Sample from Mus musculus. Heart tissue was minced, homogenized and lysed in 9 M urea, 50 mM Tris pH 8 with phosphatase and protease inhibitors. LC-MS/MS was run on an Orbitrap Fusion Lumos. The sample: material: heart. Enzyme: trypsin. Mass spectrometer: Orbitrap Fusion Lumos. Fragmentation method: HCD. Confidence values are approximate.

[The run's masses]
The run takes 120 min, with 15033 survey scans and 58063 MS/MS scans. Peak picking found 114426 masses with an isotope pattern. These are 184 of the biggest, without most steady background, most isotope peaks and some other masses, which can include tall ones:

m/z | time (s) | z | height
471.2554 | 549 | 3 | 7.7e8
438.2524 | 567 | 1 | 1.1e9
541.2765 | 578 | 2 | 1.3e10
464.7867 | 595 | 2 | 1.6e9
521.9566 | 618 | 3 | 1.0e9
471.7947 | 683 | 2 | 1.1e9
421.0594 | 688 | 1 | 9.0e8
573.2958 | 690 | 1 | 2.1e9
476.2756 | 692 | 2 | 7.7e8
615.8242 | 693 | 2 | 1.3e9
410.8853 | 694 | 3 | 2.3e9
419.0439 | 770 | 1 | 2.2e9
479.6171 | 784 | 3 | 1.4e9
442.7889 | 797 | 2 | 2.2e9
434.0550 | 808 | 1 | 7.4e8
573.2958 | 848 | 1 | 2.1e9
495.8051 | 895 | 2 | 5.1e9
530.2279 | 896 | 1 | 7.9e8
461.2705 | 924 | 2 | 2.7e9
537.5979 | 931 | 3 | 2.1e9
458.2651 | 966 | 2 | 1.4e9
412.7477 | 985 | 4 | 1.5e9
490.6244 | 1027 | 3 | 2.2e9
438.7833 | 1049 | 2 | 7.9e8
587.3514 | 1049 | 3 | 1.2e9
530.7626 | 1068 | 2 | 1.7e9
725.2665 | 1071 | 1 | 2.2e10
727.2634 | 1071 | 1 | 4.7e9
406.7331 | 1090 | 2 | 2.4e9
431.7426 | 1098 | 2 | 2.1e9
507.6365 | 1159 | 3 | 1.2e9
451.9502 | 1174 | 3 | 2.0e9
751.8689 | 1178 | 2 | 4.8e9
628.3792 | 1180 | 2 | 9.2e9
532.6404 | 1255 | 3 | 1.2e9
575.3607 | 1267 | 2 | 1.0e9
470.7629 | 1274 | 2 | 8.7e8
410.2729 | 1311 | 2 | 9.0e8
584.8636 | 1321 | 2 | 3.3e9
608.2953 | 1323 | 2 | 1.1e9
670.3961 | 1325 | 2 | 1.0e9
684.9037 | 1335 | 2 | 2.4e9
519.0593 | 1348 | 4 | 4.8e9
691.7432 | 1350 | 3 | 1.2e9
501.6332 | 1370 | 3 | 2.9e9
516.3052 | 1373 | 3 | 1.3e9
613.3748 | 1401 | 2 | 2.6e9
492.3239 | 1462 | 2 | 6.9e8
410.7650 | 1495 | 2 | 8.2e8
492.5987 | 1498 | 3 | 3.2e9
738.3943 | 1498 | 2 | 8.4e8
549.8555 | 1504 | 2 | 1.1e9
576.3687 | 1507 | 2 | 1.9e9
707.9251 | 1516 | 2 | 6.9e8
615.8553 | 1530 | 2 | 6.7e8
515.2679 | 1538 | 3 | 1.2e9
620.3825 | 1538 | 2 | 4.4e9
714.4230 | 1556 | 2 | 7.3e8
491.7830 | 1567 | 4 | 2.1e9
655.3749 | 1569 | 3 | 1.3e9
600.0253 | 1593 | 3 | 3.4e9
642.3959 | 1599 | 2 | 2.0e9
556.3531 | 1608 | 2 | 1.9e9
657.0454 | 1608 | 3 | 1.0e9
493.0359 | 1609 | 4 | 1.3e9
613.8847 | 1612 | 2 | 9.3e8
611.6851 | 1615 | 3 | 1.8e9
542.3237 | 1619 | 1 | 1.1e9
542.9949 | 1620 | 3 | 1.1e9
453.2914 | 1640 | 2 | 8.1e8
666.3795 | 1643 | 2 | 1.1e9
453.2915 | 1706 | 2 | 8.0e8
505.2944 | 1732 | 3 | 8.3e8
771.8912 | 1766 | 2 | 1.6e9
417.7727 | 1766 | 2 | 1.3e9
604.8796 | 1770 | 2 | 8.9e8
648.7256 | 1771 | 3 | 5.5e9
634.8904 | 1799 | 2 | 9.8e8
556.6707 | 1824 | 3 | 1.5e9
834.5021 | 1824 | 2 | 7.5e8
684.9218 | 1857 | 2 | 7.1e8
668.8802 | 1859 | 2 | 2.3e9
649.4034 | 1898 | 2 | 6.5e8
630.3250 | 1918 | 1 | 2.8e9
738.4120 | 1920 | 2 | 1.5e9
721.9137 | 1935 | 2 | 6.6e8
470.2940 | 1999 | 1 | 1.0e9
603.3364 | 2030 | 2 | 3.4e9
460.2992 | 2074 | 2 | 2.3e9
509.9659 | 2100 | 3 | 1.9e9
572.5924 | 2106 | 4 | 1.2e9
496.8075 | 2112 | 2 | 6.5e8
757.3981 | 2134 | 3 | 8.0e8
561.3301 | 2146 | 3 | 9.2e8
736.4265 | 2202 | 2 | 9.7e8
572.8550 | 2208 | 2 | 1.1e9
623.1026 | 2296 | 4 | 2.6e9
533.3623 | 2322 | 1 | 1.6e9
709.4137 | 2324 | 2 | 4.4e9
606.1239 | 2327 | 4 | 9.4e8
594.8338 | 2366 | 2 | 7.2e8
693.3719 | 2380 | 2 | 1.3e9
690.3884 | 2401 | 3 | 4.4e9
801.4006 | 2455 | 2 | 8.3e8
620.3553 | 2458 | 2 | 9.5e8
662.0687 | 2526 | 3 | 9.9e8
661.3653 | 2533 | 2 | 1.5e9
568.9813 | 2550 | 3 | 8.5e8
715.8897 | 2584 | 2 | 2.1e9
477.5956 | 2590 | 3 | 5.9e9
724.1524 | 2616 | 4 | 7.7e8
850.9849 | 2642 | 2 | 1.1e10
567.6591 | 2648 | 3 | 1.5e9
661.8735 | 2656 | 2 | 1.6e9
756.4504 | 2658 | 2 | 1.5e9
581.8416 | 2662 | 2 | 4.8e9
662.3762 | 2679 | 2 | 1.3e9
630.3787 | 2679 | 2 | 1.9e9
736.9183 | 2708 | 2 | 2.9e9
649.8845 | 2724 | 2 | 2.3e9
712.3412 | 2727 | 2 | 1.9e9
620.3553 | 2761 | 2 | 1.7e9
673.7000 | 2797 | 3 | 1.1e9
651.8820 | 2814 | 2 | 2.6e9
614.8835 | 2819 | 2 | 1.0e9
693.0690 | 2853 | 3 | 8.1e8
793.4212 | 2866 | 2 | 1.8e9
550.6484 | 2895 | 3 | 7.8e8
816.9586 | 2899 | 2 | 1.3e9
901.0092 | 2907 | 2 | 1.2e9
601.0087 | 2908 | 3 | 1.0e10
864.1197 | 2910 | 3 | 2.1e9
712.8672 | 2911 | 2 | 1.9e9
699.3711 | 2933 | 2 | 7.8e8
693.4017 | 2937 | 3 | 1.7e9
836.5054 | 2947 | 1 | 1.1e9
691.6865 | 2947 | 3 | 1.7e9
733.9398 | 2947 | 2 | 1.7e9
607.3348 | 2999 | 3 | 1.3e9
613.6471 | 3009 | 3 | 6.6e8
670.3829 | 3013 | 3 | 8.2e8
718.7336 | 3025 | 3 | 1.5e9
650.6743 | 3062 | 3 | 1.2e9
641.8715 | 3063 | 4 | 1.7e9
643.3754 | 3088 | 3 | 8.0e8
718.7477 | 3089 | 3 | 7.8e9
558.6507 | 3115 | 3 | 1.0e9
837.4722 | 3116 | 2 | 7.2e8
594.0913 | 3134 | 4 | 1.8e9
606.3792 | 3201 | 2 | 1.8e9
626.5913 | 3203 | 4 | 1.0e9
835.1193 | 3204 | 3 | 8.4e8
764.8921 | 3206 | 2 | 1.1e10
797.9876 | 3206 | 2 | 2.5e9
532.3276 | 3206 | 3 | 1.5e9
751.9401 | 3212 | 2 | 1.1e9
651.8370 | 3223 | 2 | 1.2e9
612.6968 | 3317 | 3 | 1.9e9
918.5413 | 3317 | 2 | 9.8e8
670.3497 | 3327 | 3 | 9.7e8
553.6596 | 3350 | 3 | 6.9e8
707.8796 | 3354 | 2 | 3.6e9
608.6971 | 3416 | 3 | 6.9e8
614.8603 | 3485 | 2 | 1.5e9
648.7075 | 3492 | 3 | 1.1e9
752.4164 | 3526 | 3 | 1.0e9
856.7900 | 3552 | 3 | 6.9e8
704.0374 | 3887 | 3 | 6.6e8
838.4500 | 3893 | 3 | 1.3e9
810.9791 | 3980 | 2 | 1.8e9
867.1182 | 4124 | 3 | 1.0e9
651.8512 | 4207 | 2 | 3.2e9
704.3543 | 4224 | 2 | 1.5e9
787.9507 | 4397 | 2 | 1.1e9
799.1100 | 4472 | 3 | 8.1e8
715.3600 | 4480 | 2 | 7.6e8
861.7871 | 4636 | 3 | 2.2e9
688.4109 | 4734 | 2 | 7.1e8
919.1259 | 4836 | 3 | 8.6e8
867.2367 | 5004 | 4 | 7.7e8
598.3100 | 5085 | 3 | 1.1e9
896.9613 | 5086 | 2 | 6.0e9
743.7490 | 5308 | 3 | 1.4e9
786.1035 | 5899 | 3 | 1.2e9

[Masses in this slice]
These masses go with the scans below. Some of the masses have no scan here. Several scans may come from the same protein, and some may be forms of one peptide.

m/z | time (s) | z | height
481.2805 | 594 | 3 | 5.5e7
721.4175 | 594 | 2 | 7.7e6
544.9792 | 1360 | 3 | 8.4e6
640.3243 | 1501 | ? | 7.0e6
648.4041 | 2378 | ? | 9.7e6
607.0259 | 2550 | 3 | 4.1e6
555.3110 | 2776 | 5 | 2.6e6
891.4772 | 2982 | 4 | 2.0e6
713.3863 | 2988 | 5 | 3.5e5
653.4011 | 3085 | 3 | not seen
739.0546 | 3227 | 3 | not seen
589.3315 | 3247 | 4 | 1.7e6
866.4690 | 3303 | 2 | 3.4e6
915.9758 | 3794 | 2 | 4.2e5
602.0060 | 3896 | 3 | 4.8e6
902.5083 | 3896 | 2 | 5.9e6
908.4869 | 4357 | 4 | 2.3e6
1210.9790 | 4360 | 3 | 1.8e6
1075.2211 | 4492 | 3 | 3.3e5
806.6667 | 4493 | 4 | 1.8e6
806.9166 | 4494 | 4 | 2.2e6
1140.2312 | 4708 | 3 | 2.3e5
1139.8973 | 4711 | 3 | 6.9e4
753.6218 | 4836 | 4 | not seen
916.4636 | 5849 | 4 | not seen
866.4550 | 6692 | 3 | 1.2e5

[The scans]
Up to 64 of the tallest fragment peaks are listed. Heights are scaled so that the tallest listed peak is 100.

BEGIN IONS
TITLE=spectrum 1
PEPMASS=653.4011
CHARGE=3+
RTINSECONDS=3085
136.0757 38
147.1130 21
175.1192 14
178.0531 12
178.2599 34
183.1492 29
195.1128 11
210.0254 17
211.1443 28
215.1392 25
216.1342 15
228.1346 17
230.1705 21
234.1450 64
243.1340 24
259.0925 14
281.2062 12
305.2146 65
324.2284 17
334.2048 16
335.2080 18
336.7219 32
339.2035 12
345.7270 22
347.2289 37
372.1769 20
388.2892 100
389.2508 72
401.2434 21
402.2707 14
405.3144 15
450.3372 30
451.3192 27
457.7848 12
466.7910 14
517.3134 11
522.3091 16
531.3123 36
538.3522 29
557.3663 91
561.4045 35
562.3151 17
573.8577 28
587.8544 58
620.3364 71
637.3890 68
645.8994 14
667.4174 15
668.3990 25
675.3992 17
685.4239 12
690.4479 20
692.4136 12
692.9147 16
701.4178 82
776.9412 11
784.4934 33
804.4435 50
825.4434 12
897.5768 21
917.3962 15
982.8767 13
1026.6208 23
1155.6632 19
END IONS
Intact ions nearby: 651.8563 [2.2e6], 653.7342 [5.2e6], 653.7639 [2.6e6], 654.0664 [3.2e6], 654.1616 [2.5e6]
Fragment assignments: no assignments
Candidates: no reliable match

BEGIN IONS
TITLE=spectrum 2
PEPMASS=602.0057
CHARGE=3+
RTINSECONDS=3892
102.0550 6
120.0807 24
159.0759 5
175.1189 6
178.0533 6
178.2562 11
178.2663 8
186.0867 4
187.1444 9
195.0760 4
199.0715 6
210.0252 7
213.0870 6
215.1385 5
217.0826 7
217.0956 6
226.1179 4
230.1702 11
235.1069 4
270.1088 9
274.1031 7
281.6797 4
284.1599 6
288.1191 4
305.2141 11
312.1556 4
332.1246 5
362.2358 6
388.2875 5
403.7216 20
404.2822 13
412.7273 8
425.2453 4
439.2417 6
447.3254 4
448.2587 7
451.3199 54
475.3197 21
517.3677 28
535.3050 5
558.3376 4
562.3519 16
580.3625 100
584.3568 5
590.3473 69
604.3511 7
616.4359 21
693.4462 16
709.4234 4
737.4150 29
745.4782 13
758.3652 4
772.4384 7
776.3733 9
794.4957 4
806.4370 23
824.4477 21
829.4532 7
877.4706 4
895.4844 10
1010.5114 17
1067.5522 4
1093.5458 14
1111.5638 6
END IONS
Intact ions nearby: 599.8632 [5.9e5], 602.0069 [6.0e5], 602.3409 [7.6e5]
Fragment assignments:
| m/z | ion |
|---|---|
| 451.3199 | y1 |
| 580.3625 | y2 |
| 693.4462 | y3 |
| 794.4957 | y4 |
| 362.2358 | b1 |
| 475.3197 | b2 |
| 590.3473 | b3 |
| 737.4150 | b4 |
| 824.4477 | b5 |
| 895.4844 | b6 |
| 1010.5114 | b7 |
| 1111.5638 | b8 |
| 281.6797 | y2-H2O(2+) |
| 806.4370 | b5-H2O |
| 877.4706 | b6-H2O |
| 1093.5458 | b8-H2O |
| 447.3254 | a2 |
| 562.3519 | a3 |
| 709.4234 | a4 |
| 159.0759 | int SA |
| 187.1444 | int TI-CO |
| 199.0715 | int DT-H2O |
| 215.1385 | int TI |
| 217.0826 | int DT |
| 217.0956 | int FS-H2O |
| 235.1069 | int FS |
| 270.1088 | int ADT-H2O |
| 274.1031 | int SAD |
| 288.1191 | int ADT |
| 102.0550 | imm(E) |
| 120.0807 | imm(F) |
| 305.2141 | whole tag |
Candidates:
  [+304.2071]-GIDFSADTIEK[+304.2071]: confident, 99%
Source protein: Cerebral dopamine neurotrophic factor (Cdnf, Q8CC36)

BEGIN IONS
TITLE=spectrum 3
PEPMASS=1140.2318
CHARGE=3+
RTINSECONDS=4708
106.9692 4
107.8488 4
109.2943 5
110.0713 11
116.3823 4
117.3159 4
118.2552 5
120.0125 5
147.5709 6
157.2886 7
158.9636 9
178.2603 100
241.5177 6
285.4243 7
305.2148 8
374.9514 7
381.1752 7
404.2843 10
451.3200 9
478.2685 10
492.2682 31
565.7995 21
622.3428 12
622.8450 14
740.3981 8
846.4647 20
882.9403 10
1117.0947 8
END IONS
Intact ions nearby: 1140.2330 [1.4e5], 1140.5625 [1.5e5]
Fragment assignments:
| m/z | ion |
|---|---|
| 451.3200 | y1 |
| 740.3981 | y3 |
| 404.2843 | b1 |
| 846.4647 | b5 |
| 492.2682 | b6(2+) |
| 565.7995 | b7(2+) |
| 622.3428 | b8(2+) |
| 882.9403 | b12(2+) |
| 110.0713 | imm(H) |
| 305.2148 | whole tag |
| 622.8450 | b8(2+)+i |
Candidates:
  [+304.2071]-VVNNDHFLYWGDITQNGEDGVEC[+57.0215]K[+304.2071] isolated at M+1: probable, 85%
Source protein: Rho GTPase-activating protein 5 (Arhgap5, P97393)

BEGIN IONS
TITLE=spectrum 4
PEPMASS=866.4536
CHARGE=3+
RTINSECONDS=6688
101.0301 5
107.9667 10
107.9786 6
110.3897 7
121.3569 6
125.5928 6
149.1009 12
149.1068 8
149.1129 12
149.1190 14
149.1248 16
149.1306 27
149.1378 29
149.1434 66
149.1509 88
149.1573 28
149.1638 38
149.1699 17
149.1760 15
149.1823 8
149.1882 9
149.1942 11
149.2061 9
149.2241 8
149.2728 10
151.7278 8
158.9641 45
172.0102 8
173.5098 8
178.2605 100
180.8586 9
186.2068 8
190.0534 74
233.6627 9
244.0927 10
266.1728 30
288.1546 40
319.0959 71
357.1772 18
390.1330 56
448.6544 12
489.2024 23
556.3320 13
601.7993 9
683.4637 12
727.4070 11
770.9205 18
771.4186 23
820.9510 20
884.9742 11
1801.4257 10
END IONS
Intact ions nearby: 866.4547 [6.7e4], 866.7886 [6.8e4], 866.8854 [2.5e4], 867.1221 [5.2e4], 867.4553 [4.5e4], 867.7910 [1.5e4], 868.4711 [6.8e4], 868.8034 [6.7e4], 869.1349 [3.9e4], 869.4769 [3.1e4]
Fragment assignments:
| m/z | ion |
|---|---|
| 727.4070 | y9(2+) |
| 770.9205 | y10(2+) |
| 190.0534 | b1 |
| 319.0959 | b2 |
| 390.1330 | b3 |
| 489.2024 | b4 |
| 357.1772 | int LNE |
| 771.4186 | y10(2+)+i |
Candidates:
  [+42.0106]-M[+15.9949]EAVLNELVSVEDLK[+304.2071]NFER: probable, 90%
Source protein: Mitochondrial fission 1 protein (Fis1, Q9CQ92)

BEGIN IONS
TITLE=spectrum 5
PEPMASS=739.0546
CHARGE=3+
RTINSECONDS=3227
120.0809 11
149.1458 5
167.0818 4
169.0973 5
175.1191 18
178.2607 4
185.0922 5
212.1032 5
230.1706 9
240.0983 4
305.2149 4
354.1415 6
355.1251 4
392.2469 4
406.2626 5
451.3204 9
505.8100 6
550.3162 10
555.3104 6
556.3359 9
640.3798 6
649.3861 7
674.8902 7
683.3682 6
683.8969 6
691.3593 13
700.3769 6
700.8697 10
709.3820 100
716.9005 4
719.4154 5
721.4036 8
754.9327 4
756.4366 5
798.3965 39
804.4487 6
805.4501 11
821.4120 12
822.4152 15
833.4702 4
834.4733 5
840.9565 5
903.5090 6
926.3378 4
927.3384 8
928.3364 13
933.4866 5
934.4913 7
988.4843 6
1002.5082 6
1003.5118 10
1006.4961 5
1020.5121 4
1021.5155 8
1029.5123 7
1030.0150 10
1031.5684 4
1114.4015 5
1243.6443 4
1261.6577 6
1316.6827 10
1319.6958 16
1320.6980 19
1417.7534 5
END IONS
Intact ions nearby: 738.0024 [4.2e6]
Fragment assignments:
| m/z | ion |
|---|---|
| 175.1191 | y1 |
| 1320.6980 | y11 |
| 1417.7534 | y12 |
| 709.3820 | y12(2+) |
| 392.2469 | b1 |
| 555.3104 | b2 |
| 683.3682 | b3 |
| 798.3965 | b4 |
| 756.4366 | y6-NH3 |
| 903.5090 | y7-NH3 |
| 1031.5684 | y8-NH3 |
| 700.3769 | y12-H2O(2+) |
| 700.8697 | y12-NH3(2+) |
| 822.4152 | y14-NH3(2+) |
| 167.0818 | int PS-H2O |
| 185.0922 | int PS |
| 120.0809 | imm(F) |
| 305.2149 | whole tag |
Candidates:
  [+304.2071]-SYQDPSNAQFLESIRR: probable, 90%
Source protein: NSFL1 cofactor p47 (Nsfl1c, Q9CZ44)

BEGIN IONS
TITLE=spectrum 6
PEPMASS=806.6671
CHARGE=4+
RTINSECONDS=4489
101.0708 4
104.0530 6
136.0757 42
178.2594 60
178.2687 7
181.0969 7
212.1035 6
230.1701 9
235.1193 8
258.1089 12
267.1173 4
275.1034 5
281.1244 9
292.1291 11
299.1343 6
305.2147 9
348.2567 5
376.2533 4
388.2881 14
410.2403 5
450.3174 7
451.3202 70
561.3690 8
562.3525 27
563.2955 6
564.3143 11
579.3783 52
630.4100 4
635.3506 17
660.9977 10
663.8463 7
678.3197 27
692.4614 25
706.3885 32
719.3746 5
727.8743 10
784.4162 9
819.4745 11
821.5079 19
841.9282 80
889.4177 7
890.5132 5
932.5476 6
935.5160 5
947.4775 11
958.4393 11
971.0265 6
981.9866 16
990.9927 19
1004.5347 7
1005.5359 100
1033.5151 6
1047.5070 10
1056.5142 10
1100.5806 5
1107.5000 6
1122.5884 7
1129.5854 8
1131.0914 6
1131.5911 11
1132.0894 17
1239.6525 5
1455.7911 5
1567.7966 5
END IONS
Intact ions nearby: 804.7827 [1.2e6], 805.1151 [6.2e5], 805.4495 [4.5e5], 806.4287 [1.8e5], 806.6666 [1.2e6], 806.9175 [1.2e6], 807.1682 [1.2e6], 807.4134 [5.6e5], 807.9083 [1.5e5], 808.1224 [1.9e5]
Fragment assignments:
| m/z | ion |
|---|---|
| 451.3202 | y1 |
| 579.3783 | y2 |
| 692.4614 | y3 |
| 821.5079 | y4 |
| 376.2533 | b1 |
| 564.3143 | b3 |
| 635.3506 | b4 |
| 706.3885 | b5 |
| 819.4745 | b6 |
| 890.5132 | b7 |
| 1005.5359 | b8 |
| 1239.6525 | b10 |
| 663.8463 | b11(2+) |
| 727.8743 | b12(2+) |
| 784.4162 | b13(2+) |
| 841.9282 | b14(2+) |
| 947.4775 | b16(2+) |
| 990.9927 | b17(2+) |
| 1056.5142 | b18(2+) |
| 561.3690 | y2-H2O |
| 562.3525 | y2-NH3 |
| 932.5476 | y5-NH3 |
| 981.9866 | b17-H2O(2+) |
| 1047.5070 | b18-H2O(2+) |
| 348.2567 | a1 |
| 212.1035 | int PN |
| 235.1193 | int PH |
| 258.1089 | int QE |
| 281.1244 | int PNS-H2O |
| 292.1291 | int YQ |
| 299.1343 | int PNS |
| 563.2955 | int PHSQL |
| 678.3197 | int PHSQLD |
| 101.0708 | imm(Q) |
| 104.0530 | imm(M) |
| 136.0757 | imm(Y) |
| 305.2147 | whole tag |
Candidates:
  [+304.2071]-AGMAAIADPHSQLDPNSMYQELQK[+304.2071]: confident, 99%
Source protein: Long-chain fatty acid transport protein 1 (Slc27a1, Q60714)

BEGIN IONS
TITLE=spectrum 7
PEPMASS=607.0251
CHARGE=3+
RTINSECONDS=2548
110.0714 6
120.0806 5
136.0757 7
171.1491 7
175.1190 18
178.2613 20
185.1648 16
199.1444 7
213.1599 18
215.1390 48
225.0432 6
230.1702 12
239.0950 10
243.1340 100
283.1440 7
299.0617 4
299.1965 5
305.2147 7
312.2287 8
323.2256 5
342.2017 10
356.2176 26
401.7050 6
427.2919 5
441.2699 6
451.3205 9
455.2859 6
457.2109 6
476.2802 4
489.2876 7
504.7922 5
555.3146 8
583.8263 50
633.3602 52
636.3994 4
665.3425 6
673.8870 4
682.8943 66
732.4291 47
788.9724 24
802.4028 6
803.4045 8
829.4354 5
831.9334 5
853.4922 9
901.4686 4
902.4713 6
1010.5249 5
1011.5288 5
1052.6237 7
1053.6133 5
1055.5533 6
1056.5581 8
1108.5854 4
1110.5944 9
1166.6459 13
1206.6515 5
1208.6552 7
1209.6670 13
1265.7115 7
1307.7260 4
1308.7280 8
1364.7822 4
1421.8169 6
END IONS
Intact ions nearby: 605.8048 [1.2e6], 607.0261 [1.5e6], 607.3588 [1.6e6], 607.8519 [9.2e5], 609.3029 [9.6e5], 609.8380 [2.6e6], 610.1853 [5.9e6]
Fragment assignments:
| m/z | ion |
|---|---|
| 175.1190 | y1 |
| 476.2802 | y5(2+) |
| 504.7922 | y6(2+) |
| 555.3146 | y7(2+) |
| 1166.6459 | y8 |
| 583.8263 | y8(2+) |
| 1265.7115 | y9 |
| 633.3602 | y9(2+) |
| 1364.7822 | y10 |
| 682.8943 | y10(2+) |
| 732.4291 | y11(2+) |
| 788.9724 | y12(2+) |
| 853.4922 | y13(2+) |
| 243.1340 | b2 |
| 356.2176 | b3 |
| 455.2859 | b4 |
| 673.8870 | y10-H2O(2+) |
| 215.1390 | a2 |
| 427.2919 | a4 |
| 171.1491 | int VV-CO |
| 185.1648 | int IV-CO |
| 199.1444 | int VV |
| 213.1599 | int IV |
| 312.2287 | int IVV |
| 342.2017 | int EIV |
| 441.2699 | int EIVV |
| 305.2147 | whole tag |
Candidates:
  IEIVVVGTGNK[+304.2071]TER: confident, 99%
Source protein: NADH dehydrogenase [ubiquinone] 1 alpha subcomplex assembly factor 3 (Ndufaf3, Q9JKL4)

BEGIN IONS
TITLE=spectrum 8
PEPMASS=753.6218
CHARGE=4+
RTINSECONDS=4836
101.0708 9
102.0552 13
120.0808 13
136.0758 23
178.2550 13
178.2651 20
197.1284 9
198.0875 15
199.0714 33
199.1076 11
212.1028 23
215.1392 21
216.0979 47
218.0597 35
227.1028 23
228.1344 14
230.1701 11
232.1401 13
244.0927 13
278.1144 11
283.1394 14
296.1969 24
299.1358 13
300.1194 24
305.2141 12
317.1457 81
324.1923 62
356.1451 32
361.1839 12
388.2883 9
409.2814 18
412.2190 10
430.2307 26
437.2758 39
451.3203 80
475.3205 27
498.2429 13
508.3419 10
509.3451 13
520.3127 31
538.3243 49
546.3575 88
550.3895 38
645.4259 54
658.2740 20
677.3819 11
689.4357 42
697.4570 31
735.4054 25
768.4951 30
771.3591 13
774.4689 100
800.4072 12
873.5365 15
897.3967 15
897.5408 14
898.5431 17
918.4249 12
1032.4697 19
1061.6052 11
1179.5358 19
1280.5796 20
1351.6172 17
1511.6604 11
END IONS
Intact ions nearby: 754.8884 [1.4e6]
Fragment assignments:
| m/z | ion |
|---|---|
| 232.1401 | y2 |
| 361.1839 | y3 |
| 498.2429 | y4 |
| 658.2740 | y5 |
| 771.3591 | y6 |
| 918.4249 | y7 |
| 1032.4697 | y8 |
| 1179.5358 | y9 |
| 1280.5796 | y10 |
| 1351.6172 | y11 |
| 1511.6604 | y12 |
| 897.3967 | y15(2+) |
| 475.3205 | b2 |
| 546.3575 | b3 |
| 645.4259 | b4 |
| 774.4689 | b5 |
| 873.5365 | b6 |
| 283.1394 | int PNA |
| 101.0708 | imm(Q) |
| 102.0552 | imm(E) |
| 120.0808 | imm(F) |
| 305.2141 | whole tag |
Candidates:
  [+304.2071]-GIAVEVQDTPNAC[+57.0215]ATFNFLC[+57.0215]HEGR isolated at M+1: confident, 98%
Source protein: NADH dehydrogenase [ubiquinone] 1 alpha subcomplex assembly factor 3 (Ndufaf3, Q9JKL4)

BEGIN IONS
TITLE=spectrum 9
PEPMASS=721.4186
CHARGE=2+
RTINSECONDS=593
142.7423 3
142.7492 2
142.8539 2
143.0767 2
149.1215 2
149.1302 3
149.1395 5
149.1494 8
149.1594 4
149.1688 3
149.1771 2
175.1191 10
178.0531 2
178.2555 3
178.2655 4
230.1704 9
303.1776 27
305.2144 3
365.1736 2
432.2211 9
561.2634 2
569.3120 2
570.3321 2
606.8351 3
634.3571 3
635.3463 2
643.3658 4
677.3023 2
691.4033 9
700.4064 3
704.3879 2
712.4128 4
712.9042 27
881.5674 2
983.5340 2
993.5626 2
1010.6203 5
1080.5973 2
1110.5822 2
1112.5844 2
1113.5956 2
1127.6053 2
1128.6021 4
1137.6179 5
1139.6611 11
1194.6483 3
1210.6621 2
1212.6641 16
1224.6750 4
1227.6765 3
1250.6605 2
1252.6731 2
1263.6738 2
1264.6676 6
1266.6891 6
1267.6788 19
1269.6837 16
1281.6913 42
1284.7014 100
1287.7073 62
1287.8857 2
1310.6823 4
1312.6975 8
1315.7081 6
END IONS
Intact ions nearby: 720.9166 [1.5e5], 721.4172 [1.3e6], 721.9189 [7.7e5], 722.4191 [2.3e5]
Fragment assignments:
| m/z | ion |
|---|---|
| 175.1191 | y1 |
| 303.1776 | y2 |
| 432.2211 | y3 |
| 561.2634 | y4 |
| 993.5626 | y5 |
| 1080.5973 | y6 |
| 881.5674 | b3 |
| 1010.6203 | b4 |
| 1139.6611 | b5 |
| 570.3321 | b5(2+) |
| 634.3571 | b6(2+) |
| 712.4128 | prec-H2O(2+) |
| 712.9042 | prec-NH3(2+) |
| 305.2144 | whole tag |
Candidates:
  [+304.2071]-GSK[+304.2071]EEQR: confident, 99%
Source protein: Mitochondrial fission 1 protein (Fis1, Q9CQ92)

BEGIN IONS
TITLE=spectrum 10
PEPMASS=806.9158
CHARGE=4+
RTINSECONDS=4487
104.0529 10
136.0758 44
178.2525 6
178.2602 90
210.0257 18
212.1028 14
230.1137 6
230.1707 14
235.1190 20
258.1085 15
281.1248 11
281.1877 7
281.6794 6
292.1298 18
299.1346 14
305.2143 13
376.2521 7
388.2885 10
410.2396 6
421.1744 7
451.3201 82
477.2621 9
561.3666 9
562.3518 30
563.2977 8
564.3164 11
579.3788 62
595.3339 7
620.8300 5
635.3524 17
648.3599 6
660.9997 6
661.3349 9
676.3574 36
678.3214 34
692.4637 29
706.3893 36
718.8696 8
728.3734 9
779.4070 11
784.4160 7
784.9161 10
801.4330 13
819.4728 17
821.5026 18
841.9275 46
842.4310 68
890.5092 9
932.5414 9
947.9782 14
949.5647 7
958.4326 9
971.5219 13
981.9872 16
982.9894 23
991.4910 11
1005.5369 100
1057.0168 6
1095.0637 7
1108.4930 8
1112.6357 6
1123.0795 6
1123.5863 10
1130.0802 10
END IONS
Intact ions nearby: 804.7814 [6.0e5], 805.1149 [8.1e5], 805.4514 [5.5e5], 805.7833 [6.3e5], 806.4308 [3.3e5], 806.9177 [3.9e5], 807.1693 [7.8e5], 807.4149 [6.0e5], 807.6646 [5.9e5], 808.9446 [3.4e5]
Fragment assignments:
| m/z | ion |
|---|---|
| 451.3201 | y1 |
| 579.3788 | y2 |
| 692.4637 | y3 |
| 821.5026 | y4 |
| 949.5647 | y5 |
| 1112.6357 | y6 |
| 376.2521 | b1 |
| 564.3164 | b3 |
| 635.3524 | b4 |
| 706.3893 | b5 |
| 819.4728 | b6 |
| 890.5092 | b7 |
| 1005.5369 | b8 |
| 784.4160 | b13(2+) |
| 841.9275 | b14(2+) |
| 561.3666 | y2-H2O |
| 562.3518 | y2-NH3 |
| 281.6794 | y2-NH3(2+) |
| 932.5414 | y5-NH3 |
| 718.8696 | b12-H2O(2+) |
| 981.9872 | b17-H2O(2+) |
| 212.1028 | int PN |
| 230.1137 | int QE-CO |
| 235.1190 | int PH |
| 258.1085 | int QE |
| 281.1248 | int PNS-H2O |
| 292.1298 | int YQ |
| 299.1346 | int PNS |
| 421.1744 | int YQE |
| 563.2977 | int PHSQL |
| 678.3214 | int PHSQLD |
| 104.0529 | imm(M) |
| 136.0758 | imm(Y) |
| 305.2143 | whole tag |
| 784.9161 | b13(2+)+i |
| 842.4310 | b14(2+)+i |
Candidates:
  [+304.2071]-AGMAAIADPHSQLDPNSMYQELQK[+304.2071] isolated at M+1: possible, 50%
  [+304.2071]-AGMAAIADPHSQLDPN[+0.9840]SMYQELQK[+304.2071]: unlikely, 30%
  [+304.2071]-AGMAAIADPHSQ[+0.9840]LDPNSMYQELQK[+304.2071]: unlikely, 5%
Source protein: Long-chain fatty acid transport protein 1 (Slc27a1, Q60714)

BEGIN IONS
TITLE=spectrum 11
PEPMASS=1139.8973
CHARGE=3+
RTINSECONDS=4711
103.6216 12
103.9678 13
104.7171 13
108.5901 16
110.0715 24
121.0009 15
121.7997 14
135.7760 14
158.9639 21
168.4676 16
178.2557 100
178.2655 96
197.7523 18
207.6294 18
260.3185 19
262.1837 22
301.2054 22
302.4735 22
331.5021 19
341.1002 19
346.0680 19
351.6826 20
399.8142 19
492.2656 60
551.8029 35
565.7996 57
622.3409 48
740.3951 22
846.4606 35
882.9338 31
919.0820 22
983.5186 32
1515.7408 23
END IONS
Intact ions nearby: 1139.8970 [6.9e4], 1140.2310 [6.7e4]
Fragment assignments:
| m/z | ion |
|---|---|
| 740.3951 | y3 |
| 846.4606 | b5 |
| 983.5186 | b6 |
| 492.2656 | b6(2+) |
| 565.7996 | b7(2+) |
| 622.3409 | b8(2+) |
| 882.9338 | b12(2+) |
| 110.0715 | imm(H) |
Candidates:
  [+304.2071]-VVNNDHFLYWGDITQNGEDGVEC[+57.0215]K[+304.2071]: probable, 90%
Source protein: Rho GTPase-activating protein 5 (Arhgap5, P97393)

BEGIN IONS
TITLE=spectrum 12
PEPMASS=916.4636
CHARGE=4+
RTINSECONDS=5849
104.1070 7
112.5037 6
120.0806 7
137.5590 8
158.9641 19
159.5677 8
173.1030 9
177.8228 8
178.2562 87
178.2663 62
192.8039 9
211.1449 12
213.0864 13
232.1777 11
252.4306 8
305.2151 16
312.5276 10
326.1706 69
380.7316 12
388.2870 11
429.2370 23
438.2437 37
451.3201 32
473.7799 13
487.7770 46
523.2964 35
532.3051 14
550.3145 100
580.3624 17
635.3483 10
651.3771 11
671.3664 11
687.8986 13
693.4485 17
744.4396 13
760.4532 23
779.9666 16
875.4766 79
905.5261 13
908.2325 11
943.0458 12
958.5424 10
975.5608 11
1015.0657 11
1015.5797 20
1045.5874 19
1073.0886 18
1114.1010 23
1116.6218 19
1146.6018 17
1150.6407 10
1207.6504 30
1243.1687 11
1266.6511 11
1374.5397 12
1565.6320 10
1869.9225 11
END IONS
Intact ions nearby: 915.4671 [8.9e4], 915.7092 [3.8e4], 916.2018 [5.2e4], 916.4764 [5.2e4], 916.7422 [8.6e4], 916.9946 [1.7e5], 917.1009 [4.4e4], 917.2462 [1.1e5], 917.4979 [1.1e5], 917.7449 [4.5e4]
Fragment assignments: no assignments
Candidates: unassigned

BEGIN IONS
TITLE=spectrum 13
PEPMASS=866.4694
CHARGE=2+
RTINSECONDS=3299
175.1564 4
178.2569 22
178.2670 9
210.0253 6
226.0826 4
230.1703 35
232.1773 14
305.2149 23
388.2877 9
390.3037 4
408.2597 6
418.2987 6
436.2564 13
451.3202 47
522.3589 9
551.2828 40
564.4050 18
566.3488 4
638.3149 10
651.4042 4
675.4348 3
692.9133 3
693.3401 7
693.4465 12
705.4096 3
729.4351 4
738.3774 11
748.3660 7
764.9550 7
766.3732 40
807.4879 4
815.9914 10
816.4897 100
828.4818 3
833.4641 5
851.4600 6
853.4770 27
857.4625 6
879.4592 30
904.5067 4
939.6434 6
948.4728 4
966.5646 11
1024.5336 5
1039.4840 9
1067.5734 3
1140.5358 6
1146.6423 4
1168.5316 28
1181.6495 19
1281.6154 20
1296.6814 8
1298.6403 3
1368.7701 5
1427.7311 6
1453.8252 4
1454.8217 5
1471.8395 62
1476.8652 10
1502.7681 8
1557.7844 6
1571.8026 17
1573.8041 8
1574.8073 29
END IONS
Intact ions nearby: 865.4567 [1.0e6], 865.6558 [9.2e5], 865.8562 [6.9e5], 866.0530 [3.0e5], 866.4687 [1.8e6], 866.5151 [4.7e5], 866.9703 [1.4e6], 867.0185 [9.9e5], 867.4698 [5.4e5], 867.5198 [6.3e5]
Fragment assignments:
| m/z | ion |
|---|---|
| 451.3202 | y1 |
| 564.4050 | y2 |
| 693.4465 | y3 |
| 853.4770 | y4 |
| 966.5646 | y5 |
| 1181.6495 | y7 |
| 1296.6814 | y8 |
| 436.2564 | b1 |
| 551.2828 | b2 |
| 638.3149 | b3 |
| 766.3732 | b4 |
| 879.4592 | b5 |
| 1039.4840 | b6 |
| 1168.5316 | b7 |
| 1281.6154 | b8 |
| 675.4348 | y3-H2O |
| 748.3660 | b4-H2O |
| 408.2597 | a1 |
| 738.3774 | a4 |
| 851.4600 | a5 |
| 1140.5358 | a7 |
| 857.4625 | prec-H2O(2+) |
| 305.2149 | whole tag |
Candidates:
  [+304.2071]-MDSQIC[+57.0215]ELK[+304.2071]: confident, 99%
Source protein: Cerebral dopamine neurotrophic factor (Cdnf, Q8CC36)

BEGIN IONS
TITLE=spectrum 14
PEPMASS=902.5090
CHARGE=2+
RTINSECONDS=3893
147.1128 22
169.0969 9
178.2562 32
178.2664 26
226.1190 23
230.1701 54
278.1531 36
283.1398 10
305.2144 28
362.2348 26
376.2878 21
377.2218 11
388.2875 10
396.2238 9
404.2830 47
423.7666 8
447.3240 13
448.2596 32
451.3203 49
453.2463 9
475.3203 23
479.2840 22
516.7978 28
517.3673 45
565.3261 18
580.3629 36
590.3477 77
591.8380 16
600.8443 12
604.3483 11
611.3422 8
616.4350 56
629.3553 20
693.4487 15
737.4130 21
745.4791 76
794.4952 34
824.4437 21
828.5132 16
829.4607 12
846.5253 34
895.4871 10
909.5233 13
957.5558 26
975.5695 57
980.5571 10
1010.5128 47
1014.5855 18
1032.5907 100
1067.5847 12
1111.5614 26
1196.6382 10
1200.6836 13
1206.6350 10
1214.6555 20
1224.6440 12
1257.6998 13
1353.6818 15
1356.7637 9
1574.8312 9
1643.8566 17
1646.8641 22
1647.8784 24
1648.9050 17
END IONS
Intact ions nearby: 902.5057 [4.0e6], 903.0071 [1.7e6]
Same neutral mass as scan 2, at another charge and at about the same time. The peaks in common include scan 2's b5, b6, b7, b8, y1, y2, y3 and y4.
Fragment assignments:
| m/z | ion |
|---|---|
| 451.3203 | y1 |
| 580.3629 | y2 |
| 693.4487 | y3 |
| 794.4952 | y4 |
| 909.5233 | y5 |
| 980.5571 | y6 |
| 1067.5847 | y7 |
| 1214.6555 | y8 |
| 362.2348 | b1 |
| 475.3203 | b2 |
| 590.3477 | b3 |
| 737.4130 | b4 |
| 824.4437 | b5 |
| 895.4871 | b6 |
| 1010.5128 | b7 |
| 1111.5614 | b8 |
| 1224.6440 | b9 |
| 1353.6818 | b10 |
| 1196.6382 | y8-H2O |
| 1206.6350 | b9-H2O |
| 447.3240 | a2 |
| 305.2144 | whole tag |
Candidates:
  [+304.2071]-GIDFSADTIEK[+304.2071]: probable, 90%
Source protein: Cerebral dopamine neurotrophic factor (Cdnf, Q8CC36)

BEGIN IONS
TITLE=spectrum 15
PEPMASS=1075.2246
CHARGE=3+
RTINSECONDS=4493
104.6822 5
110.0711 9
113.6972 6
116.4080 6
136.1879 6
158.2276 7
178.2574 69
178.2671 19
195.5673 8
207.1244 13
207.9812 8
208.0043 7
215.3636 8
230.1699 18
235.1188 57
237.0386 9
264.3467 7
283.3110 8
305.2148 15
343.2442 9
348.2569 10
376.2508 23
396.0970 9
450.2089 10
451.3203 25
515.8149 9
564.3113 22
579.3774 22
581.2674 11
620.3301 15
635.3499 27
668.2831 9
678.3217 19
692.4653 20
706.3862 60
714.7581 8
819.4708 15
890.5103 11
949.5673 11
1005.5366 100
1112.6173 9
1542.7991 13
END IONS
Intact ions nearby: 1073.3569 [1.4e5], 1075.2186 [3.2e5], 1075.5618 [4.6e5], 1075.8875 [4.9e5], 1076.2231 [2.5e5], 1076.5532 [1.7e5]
Same neutral mass as scan 6, in a different charge state and at about the same time. The peaks in common include scan 6's b4, b5, b6, b7, b8, y1, y2 and y3.
Fragment assignments:
| m/z | ion |
|---|---|
| 451.3203 | y1 |
| 579.3774 | y2 |
| 692.4653 | y3 |
| 949.5673 | y5 |
| 1112.6173 | y6 |
| 376.2508 | b1 |
| 564.3113 | b3 |
| 635.3499 | b4 |
| 706.3862 | b5 |
| 819.4708 | b6 |
| 890.5103 | b7 |
| 1005.5366 | b8 |
| 620.3301 | b10(2+) |
| 348.2569 | a1 |
| 207.1244 | int PH-CO |
| 235.1188 | int PH |
| 450.2089 | int PHSQ |
| 678.3217 | int PHSQLD |
| 110.0711 | imm(H) |
| 305.2148 | whole tag |
Candidates:
  [+304.2071]-AGMAAIADPHSQLDPNSMYQELQK[+304.2071]: probable, 90%
Source protein: Long-chain fatty acid transport protein 1 (Slc27a1, Q60714)

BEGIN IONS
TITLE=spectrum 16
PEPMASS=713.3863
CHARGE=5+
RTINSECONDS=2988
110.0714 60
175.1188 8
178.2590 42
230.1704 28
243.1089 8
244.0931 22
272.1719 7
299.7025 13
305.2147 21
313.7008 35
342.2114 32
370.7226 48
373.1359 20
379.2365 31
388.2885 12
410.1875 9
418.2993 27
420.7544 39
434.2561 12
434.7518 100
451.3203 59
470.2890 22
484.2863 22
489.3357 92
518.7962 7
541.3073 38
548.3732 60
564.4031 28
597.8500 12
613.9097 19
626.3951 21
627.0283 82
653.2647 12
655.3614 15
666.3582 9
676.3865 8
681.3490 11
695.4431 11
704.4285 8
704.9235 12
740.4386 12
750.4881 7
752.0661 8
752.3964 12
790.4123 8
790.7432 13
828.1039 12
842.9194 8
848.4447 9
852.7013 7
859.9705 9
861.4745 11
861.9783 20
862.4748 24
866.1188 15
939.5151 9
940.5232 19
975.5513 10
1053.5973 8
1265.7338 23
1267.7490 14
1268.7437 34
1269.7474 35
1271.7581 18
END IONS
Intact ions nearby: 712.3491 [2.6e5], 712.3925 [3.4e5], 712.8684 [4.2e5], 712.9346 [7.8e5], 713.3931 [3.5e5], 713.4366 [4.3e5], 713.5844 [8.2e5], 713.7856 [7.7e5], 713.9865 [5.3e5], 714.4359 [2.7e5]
Fragment assignments:
| m/z | ion |
|---|---|
| 451.3203 | y1 |
| 548.3732 | y2 |
| 613.9097 | y5(2+) |
| 627.0283 | y10(3+) |
| 752.0661 | y13(3+) |
| 790.4123 | y14(3+) |
| 828.1039 | y15(3+) |
| 866.1188 | y16(3+) |
| 418.2993 | b1 |
| 489.3357 | b2 |
| 626.3951 | b3 |
| 313.7008 | b3(2+) |
| 342.2114 | b4(2+) |
| 740.4386 | b5 |
| 370.7226 | b5(2+) |
| 434.7518 | b6(2+) |
| 484.2863 | b7(2+) |
| 541.3073 | b8(2+) |
| 597.8500 | b9(2+) |
| 655.3614 | b10(2+) |
| 842.9194 | b13(2+) |
| 243.1089 | int GGQ |
| 110.0714 | imm(H) |
| 305.2147 | whole tag |
| 752.3964 | y13(3+)+i |
| 790.7432 | y14(3+)+i |
Candidates:
  [+304.2071]-LAHGGQVNLDMEDHRDEDFVK[+304.2071]PK[+304.2071]: confident, 99%
Source protein: NSFL1 cofactor p47 (Nsfl1c, Q9CZ44)

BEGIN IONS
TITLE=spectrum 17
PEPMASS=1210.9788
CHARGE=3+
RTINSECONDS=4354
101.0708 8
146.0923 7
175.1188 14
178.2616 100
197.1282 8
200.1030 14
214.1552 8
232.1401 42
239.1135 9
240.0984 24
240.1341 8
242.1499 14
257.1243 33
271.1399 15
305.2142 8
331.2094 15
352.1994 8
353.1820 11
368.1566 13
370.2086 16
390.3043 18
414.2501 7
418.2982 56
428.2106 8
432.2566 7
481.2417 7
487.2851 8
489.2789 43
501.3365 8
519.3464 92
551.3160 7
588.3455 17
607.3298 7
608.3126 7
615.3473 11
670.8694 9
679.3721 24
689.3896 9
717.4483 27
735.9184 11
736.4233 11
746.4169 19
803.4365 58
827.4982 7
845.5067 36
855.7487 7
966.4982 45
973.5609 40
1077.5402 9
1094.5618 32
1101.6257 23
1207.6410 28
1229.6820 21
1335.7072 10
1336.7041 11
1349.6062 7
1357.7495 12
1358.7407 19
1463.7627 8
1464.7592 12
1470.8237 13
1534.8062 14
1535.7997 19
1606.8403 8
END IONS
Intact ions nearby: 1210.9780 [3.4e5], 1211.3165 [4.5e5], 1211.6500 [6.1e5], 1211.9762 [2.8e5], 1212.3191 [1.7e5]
Fragment assignments:
| m/z | ion |
|---|---|
| 175.1188 | y1 |
| 232.1401 | y2 |
| 331.2094 | y3 |
| 432.2566 | y4 |
| 489.2789 | y5 |
| 588.3455 | y6 |
| 689.3896 | y7 |
| 746.4169 | y8 |
| 803.4365 | y9 |
| 966.4982 | y10 |
| 1094.5618 | y11 |
| 1207.6410 | y12 |
| 1335.7072 | y13 |
| 1463.7627 | y14 |
| 1534.8062 | y15 |
| 418.2982 | b1 |
| 519.3464 | b2 |
| 717.4483 | b4 |
| 845.5067 | b5 |
| 973.5609 | b6 |
| 1101.6257 | b7 |
| 1229.6820 | b8 |
| 1357.7495 | b9 |
| 1470.8237 | b10 |
| 414.2501 | y4-H2O |
| 1077.5402 | y11-NH3 |
| 501.3365 | b2-H2O |
| 827.4982 | b5-H2O |
| 390.3043 | a1 |
| 200.1030 | int AQ |
| 214.1552 | int QI-CO |
| 242.1499 | int QI |
| 257.1243 | int QQ |
| 271.1399 | int AQA |
| 370.2086 | int QQI |
| 101.0708 | imm(Q) |
| 305.2142 | whole tag |
| 1336.7041 | y13+i |
| 1464.7592 | y14+i |
| 1535.7997 | y15+i |
Candidates:
  [+304.2071]-ITPTQQQQQIQLDAQAAQQLQYGGTVGTVGR: confident, 99%
Source protein: Toll-interacting protein (Tollip, Q9QZ06)

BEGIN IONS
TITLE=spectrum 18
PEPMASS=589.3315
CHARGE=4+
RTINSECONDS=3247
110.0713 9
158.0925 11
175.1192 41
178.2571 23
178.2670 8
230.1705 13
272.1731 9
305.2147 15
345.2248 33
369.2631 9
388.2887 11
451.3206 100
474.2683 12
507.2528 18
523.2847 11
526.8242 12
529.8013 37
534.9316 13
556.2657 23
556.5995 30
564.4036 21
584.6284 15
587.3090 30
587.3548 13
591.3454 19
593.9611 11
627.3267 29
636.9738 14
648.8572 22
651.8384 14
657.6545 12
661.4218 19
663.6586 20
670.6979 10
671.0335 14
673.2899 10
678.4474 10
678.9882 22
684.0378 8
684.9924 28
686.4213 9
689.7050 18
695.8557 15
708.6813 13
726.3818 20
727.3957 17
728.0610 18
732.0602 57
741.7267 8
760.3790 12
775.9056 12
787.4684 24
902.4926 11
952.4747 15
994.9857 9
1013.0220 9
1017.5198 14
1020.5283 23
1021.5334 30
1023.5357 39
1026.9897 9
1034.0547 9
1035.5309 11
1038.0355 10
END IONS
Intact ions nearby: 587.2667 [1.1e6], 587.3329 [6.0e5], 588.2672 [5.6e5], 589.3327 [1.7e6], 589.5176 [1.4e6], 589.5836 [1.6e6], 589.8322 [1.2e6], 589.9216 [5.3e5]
Fragment assignments:
| m/z | ion |
|---|---|
| 175.1192 | y1 |
| 345.2248 | y3 |
| 474.2683 | y4 |
| 587.3548 | y5 |
| 686.4213 | y6 |
| 787.4684 | y7 |
| 902.4926 | y8 |
| 529.8013 | y9(2+) |
| 651.8384 | y11(2+) |
| 369.2631 | b1(2+) |
| 526.8242 | b3(2+) |
| 591.3454 | b4(2+) |
| 648.8572 | b5(2+) |
| 523.2847 | b7(3+) |
| 670.6979 | b11(3+) |
| 1034.0547 | b12(2+) |
| 689.7050 | b12(3+) |
| 727.3957 | b13(3+) |
| 158.0925 | y1-NH3 |
| 775.9056 | b7-NH3(2+) |
| 305.2147 | whole tag |
| 671.0335 | b11(3+)+i |
Candidates:
  [+304.2071]-K[+304.2071]WEEDRDTVIEGLR: confident, 99%
Source protein: 1-acyl-sn-glycerol-3-phosphate acyltransferase gamma (Agpat3, Q9D517)

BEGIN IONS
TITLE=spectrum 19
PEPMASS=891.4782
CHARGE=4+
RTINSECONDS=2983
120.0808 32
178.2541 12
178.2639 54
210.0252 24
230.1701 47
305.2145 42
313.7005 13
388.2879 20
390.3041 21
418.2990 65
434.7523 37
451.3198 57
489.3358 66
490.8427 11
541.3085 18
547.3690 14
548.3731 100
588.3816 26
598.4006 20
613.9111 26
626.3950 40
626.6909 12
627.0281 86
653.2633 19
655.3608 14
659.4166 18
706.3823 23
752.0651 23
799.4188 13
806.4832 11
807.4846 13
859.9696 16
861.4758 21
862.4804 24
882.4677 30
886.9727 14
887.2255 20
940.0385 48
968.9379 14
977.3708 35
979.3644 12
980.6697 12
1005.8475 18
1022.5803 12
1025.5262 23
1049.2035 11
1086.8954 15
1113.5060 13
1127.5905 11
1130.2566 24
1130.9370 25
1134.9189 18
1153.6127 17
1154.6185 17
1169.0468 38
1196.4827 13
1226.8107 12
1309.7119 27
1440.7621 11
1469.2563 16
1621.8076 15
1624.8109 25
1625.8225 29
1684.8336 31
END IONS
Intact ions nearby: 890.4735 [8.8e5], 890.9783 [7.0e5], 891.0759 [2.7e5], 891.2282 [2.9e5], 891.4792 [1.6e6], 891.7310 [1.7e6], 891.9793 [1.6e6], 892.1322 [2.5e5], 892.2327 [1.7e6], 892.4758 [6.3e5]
Same neutral mass as scan 16, at another charge and at about the same time. Shared peaks include that scan's b6(2+), b8(2+), b10(2+), y1, y2, y5(2+), y10(3+) and y13(3+).
Fragment assignments:
| m/z | ion |
|---|---|
| 451.3198 | y1 |
| 548.3731 | y2 |
| 980.6697 | y3 |
| 490.8427 | y3(2+) |
| 1226.8107 | y5 |
| 613.9111 | y5(2+) |
| 940.0385 | y10(2+) |
| 627.0281 | y10(3+) |
| 1127.5905 | y13(2+) |
| 752.0651 | y13(3+) |
| 1469.2563 | y20(2+) |
| 1025.5262 | y21(3+) |
| 1049.2035 | y22(3+) |
| 418.2990 | b1 |
| 489.3358 | b2 |
| 626.3950 | b3 |
| 313.7005 | b3(2+) |
| 434.7523 | b6(2+) |
| 541.3085 | b8(2+) |
| 1309.7119 | b10 |
| 655.3608 | b10(2+) |
| 1440.7621 | b11 |
| 1684.8336 | b13 |
| 1169.0468 | b18(2+) |
| 1005.8475 | b21(3+) |
| 390.3041 | a1 |
| 598.4006 | a3 |
| 886.9727 | prec-H2O(4+) |
| 887.2255 | prec-NH3(4+) |
| 120.0808 | imm(F) |
| 305.2145 | whole tag |
Candidates:
  [+304.2071]-LAHGGQVNLDMEDHRDEDFVK[+304.2071]PK[+304.2071]: confident, 99%
Source protein: NSFL1 cofactor p47 (Nsfl1c, Q9CZ44)

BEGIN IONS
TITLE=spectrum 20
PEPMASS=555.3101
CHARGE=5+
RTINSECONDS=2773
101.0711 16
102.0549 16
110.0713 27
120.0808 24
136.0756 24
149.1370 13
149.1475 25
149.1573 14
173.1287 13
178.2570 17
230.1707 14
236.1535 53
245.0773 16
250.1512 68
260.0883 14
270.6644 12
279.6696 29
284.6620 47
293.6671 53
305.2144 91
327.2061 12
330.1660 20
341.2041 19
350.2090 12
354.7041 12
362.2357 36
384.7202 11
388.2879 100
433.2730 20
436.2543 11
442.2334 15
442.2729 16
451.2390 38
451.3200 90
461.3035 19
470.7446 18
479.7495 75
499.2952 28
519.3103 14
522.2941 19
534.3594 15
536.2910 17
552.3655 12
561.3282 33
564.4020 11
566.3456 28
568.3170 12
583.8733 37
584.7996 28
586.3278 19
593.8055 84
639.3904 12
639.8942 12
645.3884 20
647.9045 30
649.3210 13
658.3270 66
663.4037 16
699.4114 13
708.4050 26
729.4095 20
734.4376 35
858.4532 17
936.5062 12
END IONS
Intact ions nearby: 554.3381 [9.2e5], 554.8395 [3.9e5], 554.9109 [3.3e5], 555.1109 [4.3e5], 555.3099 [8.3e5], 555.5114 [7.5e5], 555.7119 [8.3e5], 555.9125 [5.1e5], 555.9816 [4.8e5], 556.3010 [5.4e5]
Fragment assignments:
| m/z | ion |
|---|---|
| 451.3200 | y1 |
| 362.2357 | b1 |
| 499.2952 | b2 |
| 250.1512 | b2(2+) |
| 586.3278 | b3 |
| 293.6671 | b3(2+) |
| 699.4114 | b4 |
| 350.2090 | b4(2+) |
| 451.2390 | b6(2+) |
| 479.7495 | b7(2+) |
| 536.2910 | b8(2+) |
| 593.8055 | b9(2+) |
| 658.3270 | b10(2+) |
| 534.3594 | y2-CH4SO |
| 663.4037 | y3-CH4SO |
| 734.4376 | y4-CH4SO |
| 568.3170 | b3-H2O |
| 284.6620 | b3-H2O(2+) |
| 341.2041 | b4-H2O(2+) |
| 384.7202 | b5-H2O(2+) |
| 442.2334 | b6-H2O(2+) |
| 470.7446 | b7-H2O(2+) |
| 584.7996 | b9-H2O(2+) |
| 649.3210 | b10-H2O(2+) |
| 245.0773 | int DE |
| 260.0883 | int SDG |
| 101.0711 | imm(Q) |
| 102.0549 | imm(E) |
| 110.0713 | imm(H) |
| 305.2144 | whole tag |
Candidates:
  [+304.2071]-GHSLSDGLDEVQK[+304.2071]AEM[+15.9949]K[+304.2071]: probable, 90%
Source protein: Metaxin-2 (Mtx2, O88441)

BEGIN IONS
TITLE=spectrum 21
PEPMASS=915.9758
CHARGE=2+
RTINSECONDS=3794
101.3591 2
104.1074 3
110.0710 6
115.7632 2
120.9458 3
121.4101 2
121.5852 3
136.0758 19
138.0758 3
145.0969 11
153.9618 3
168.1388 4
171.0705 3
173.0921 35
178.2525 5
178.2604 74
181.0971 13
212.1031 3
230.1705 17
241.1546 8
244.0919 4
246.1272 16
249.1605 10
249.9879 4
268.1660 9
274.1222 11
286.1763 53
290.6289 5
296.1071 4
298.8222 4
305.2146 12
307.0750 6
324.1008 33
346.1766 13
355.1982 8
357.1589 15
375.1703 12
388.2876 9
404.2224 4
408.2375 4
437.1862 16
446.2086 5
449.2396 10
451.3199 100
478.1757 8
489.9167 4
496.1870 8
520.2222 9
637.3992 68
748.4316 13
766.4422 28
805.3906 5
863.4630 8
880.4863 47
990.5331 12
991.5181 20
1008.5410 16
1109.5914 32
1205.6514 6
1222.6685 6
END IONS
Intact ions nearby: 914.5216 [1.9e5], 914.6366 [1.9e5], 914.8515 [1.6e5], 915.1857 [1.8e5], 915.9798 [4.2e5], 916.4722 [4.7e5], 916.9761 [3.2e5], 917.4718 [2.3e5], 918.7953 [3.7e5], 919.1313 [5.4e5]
Fragment assignments:
| m/z | ion |
|---|---|
| 451.3199 | y1 |
| 637.3992 | y2 |
| 766.4422 | y3 |
| 880.4863 | y4 |
| 1008.5410 | y5 |
| 1109.5914 | y6 |
| 1222.6685 | y7 |
| 173.0921 | b2 |
| 286.1763 | b3 |
| 449.2396 | b4 |
| 748.4316 | y3-H2O |
| 863.4630 | y4-NH3 |
| 990.5331 | y5-H2O |
| 991.5181 | y5-NH3 |
| 1205.6514 | y7-NH3 |
| 268.1660 | b3-H2O |
| 805.3906 | b7-H2O |
| 145.0969 | a2 |
| 244.0919 | int NE |
| 246.1272 | int C[+57.0215]L-CO |
| 274.1222 | int C[+57.0215]L |
| 296.1071 | int YC[+57.0215]-CO |
| 324.1008 | int YC[+57.0215] |
| 357.1589 | int C[+57.0215]LT-H2O |
| 375.1703 | int C[+57.0215]LT |
| 437.1862 | int IYC[+57.0215] |
| 136.0758 | imm(Y) |
| 305.2146 | whole tag |
Candidates:
  TAIYC[+57.0215]LTQNEWK[+304.2071]: confident, 99%
Source protein: DCN1-like protein 2 (Dcun1d2, Q8BZJ7)

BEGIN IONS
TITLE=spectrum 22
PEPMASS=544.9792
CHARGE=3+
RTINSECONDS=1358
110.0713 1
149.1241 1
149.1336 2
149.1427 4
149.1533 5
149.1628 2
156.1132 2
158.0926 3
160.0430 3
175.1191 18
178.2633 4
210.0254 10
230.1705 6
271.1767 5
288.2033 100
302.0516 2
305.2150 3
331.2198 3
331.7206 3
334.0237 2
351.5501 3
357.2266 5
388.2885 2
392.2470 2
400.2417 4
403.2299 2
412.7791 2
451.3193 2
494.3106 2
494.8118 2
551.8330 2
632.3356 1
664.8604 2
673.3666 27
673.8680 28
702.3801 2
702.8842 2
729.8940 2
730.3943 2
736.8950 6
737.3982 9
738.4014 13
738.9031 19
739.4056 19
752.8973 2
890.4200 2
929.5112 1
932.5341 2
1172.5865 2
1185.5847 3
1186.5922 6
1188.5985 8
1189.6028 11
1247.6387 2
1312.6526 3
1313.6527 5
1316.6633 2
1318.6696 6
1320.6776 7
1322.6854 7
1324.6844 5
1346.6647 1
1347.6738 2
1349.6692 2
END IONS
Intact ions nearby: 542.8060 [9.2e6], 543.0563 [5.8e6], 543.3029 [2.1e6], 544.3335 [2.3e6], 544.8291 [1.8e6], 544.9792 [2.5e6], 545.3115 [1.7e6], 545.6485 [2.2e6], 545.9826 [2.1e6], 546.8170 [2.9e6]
Fragment assignments:
| m/z | ion |
|---|---|
| 175.1191 | y1 |
| 288.2033 | y2 |
| 403.2299 | y3 |
| 392.2470 | b1 |
| 412.7791 | b2(2+) |
| 494.3106 | b3(2+) |
| 673.3666 | b6(2+) |
| 158.0926 | y1-NH3 |
| 271.1767 | y2-NH3 |
| 305.2150 | whole tag |
| 494.8118 | b3(2+)+i |
| 673.8680 | b6(2+)+i |
Candidates:
  [+304.2071]-SK[+304.2071]YNEDIR: confident, 99%
Source protein: Mitochondrial fission 1 protein (Fis1, Q9CQ92)

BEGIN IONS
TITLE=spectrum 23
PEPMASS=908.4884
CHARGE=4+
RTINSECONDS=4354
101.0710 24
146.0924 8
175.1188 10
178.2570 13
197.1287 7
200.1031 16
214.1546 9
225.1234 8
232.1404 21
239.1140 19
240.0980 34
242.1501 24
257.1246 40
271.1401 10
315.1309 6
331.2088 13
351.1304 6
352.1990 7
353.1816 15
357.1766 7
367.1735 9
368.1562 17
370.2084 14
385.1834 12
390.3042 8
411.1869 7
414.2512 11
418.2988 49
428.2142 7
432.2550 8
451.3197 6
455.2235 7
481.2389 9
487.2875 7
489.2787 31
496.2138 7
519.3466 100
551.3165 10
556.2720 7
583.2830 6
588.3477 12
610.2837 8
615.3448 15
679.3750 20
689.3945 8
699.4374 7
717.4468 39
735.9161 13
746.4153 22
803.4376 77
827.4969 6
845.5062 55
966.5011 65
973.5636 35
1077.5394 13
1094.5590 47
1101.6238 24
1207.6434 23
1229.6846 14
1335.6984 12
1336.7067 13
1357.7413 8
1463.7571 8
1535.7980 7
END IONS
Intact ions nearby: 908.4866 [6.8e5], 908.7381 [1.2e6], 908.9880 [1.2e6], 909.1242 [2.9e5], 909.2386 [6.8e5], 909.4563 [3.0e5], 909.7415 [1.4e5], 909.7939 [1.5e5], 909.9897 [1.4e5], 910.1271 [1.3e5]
Same neutral mass as scan 17, at another charge and at about the same time. Recurring here: that scan's y7, y8, y9, y10, y11, y12, y13 and y14.
Fragment assignments:
| m/z | ion |
|---|---|
| 175.1188 | y1 |
| 232.1404 | y2 |
| 331.2088 | y3 |
| 432.2550 | y4 |
| 489.2787 | y5 |
| 588.3477 | y6 |
| 689.3945 | y7 |
| 746.4153 | y8 |
| 803.4376 | y9 |
| 966.5011 | y10 |
| 1094.5590 | y11 |
| 1207.6434 | y12 |
| 1335.6984 | y13 |
| 1463.7571 | y14 |
| 418.2988 | b1 |
| 519.3466 | b2 |
| 717.4468 | b4 |
| 845.5062 | b5 |
| 973.5636 | b6 |
| 1101.6238 | b7 |
| 1229.6846 | b8 |
| 1357.7413 | b9 |
| 1077.5394 | y11-NH3 |
| 699.4374 | b4-H2O |
| 827.4969 | b5-H2O |
| 390.3042 | a1 |
| 200.1031 | int AQ |
| 214.1546 | int QI-CO |
| 242.1501 | int QI |
| 257.1246 | int QQ |
| 271.1401 | int AQA |
| 315.1309 | int DAQ |
| 357.1766 | int QLD |
| 370.2084 | int QQI |
| 385.1834 | int QQQ |
| 428.2142 | int TPTQ |
| 455.2235 | int PTQQ |
| 583.2830 | int PTQQQ |
| 101.0710 | imm(Q) |
| 1336.7067 | y13+i |
Candidates:
  [+304.2071]-ITPTQQQQQIQLDAQAAQQLQYGGTVGTVGR: confident, 99%
Source protein: Toll-interacting protein (Tollip, Q9QZ06)

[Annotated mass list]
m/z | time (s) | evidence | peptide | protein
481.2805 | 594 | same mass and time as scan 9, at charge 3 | [+304.2071]-GSK[+304.2071]EEQR | Fis1
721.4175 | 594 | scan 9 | [+304.2071]-GSK[+304.2071]EEQR | Fis1
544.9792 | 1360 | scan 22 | [+304.2071]-SK[+304.2071]YNEDIR | Fis1
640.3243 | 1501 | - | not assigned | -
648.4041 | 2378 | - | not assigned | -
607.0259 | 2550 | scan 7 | IEIVVVGTGNK[+304.2071]TER | Ndufaf3
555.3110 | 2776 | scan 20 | [+304.2071]-GHSLSDGLDEVQK[+304.2071]AEM[+15.9949]K[+304.2071] | Mtx2
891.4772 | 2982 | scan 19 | [+304.2071]-LAHGGQVNLDMEDHRDEDFVK[+304.2071]PK[+304.2071] | Nsfl1c
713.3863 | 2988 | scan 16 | [+304.2071]-LAHGGQVNLDMEDHRDEDFVK[+304.2071]PK[+304.2071] | Nsfl1c
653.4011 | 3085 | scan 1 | not assigned | -
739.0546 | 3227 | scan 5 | [+304.2071]-SYQDPSNAQFLESIRR | Nsfl1c
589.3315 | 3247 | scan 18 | [+304.2071]-K[+304.2071]WEEDRDTVIEGLR | Agpat3
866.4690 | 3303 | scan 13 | [+304.2071]-MDSQIC[+57.0215]ELK[+304.2071] | Cdnf
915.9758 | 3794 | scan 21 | TAIYC[+57.0215]LTQNEWK[+304.2071] | Dcun1d2
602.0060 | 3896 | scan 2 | [+304.2071]-GIDFSADTIEK[+304.2071] | Cdnf
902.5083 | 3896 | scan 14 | [+304.2071]-GIDFSADTIEK[+304.2071] | Cdnf
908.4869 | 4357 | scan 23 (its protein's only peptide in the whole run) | [+304.2071]-ITPTQQQQQIQLDAQAAQQLQYGGTVGTVGR | Tollip (rests on one peptide)
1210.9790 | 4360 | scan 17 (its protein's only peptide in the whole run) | [+304.2071]-ITPTQQQQQIQLDAQAAQQLQYGGTVGTVGR | Tollip (rests on one peptide)
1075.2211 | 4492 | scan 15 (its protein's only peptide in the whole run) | [+304.2071]-AGMAAIADPHSQLDPNSMYQELQK[+304.2071] | Slc27a1 (rests on one peptide)
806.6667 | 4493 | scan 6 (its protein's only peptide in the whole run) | [+304.2071]-AGMAAIADPHSQLDPNSMYQELQK[+304.2071] | Slc27a1 (rests on one peptide)
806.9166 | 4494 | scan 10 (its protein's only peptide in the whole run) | [+304.2071]-AGMAAIADPHSQLDPNSMYQELQK[+304.2071] isolated at M+1 (modification uncertain) | Slc27a1 (rests on one peptide)
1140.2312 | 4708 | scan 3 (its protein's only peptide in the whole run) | [+304.2071]-VVNNDHFLYWGDITQNGEDGVEC[+57.0215]K[+304.2071] isolated at M+1 | Arhgap5 (rests on one peptide)
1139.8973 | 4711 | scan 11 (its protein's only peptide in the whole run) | [+304.2071]-VVNNDHFLYWGDITQNGEDGVEC[+57.0215]K[+304.2071] | Arhgap5 (rests on one peptide)
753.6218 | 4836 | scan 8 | [+304.2071]-GIAVEVQDTPNAC[+57.0215]ATFNFLC[+57.0215]HEGR isolated at M+1 | Ndufaf3
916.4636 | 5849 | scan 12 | not assigned | -
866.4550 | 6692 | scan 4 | [+42.0106]-M[+15.9949]EAVLNELVSVEDLK[+304.2071]NFER | Fis1

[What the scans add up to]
- Scans 2, 13 and 14: 2 peptides of Cerebral dopamine neurotrophic factor (Cdnf, Q8CC36). These scans cover residues 55-65 and 119-127 of its 187 residues.
- Scans 4, 9 and 22: 3 peptides of Mitochondrial fission 1 protein (Fis1, Q9CQ92). These scans cover residues 1-19, 45-52 and 65-71 of its 152 residues.
- Scans 5, 16 and 19: 2 peptides of NSFL1 cofactor p47 (Nsfl1c, Q9CZ44). These scans cover residues 200-215 and 225-247 of its 370 residues.
- Scans 7 and 8: 2 peptides of NADH dehydrogenase [ubiquinone] 1 alpha subcomplex assembly factor 3 (Ndufaf3, Q9JKL4). These scans cover residues 113-126 and 139-162 of its 185 residues.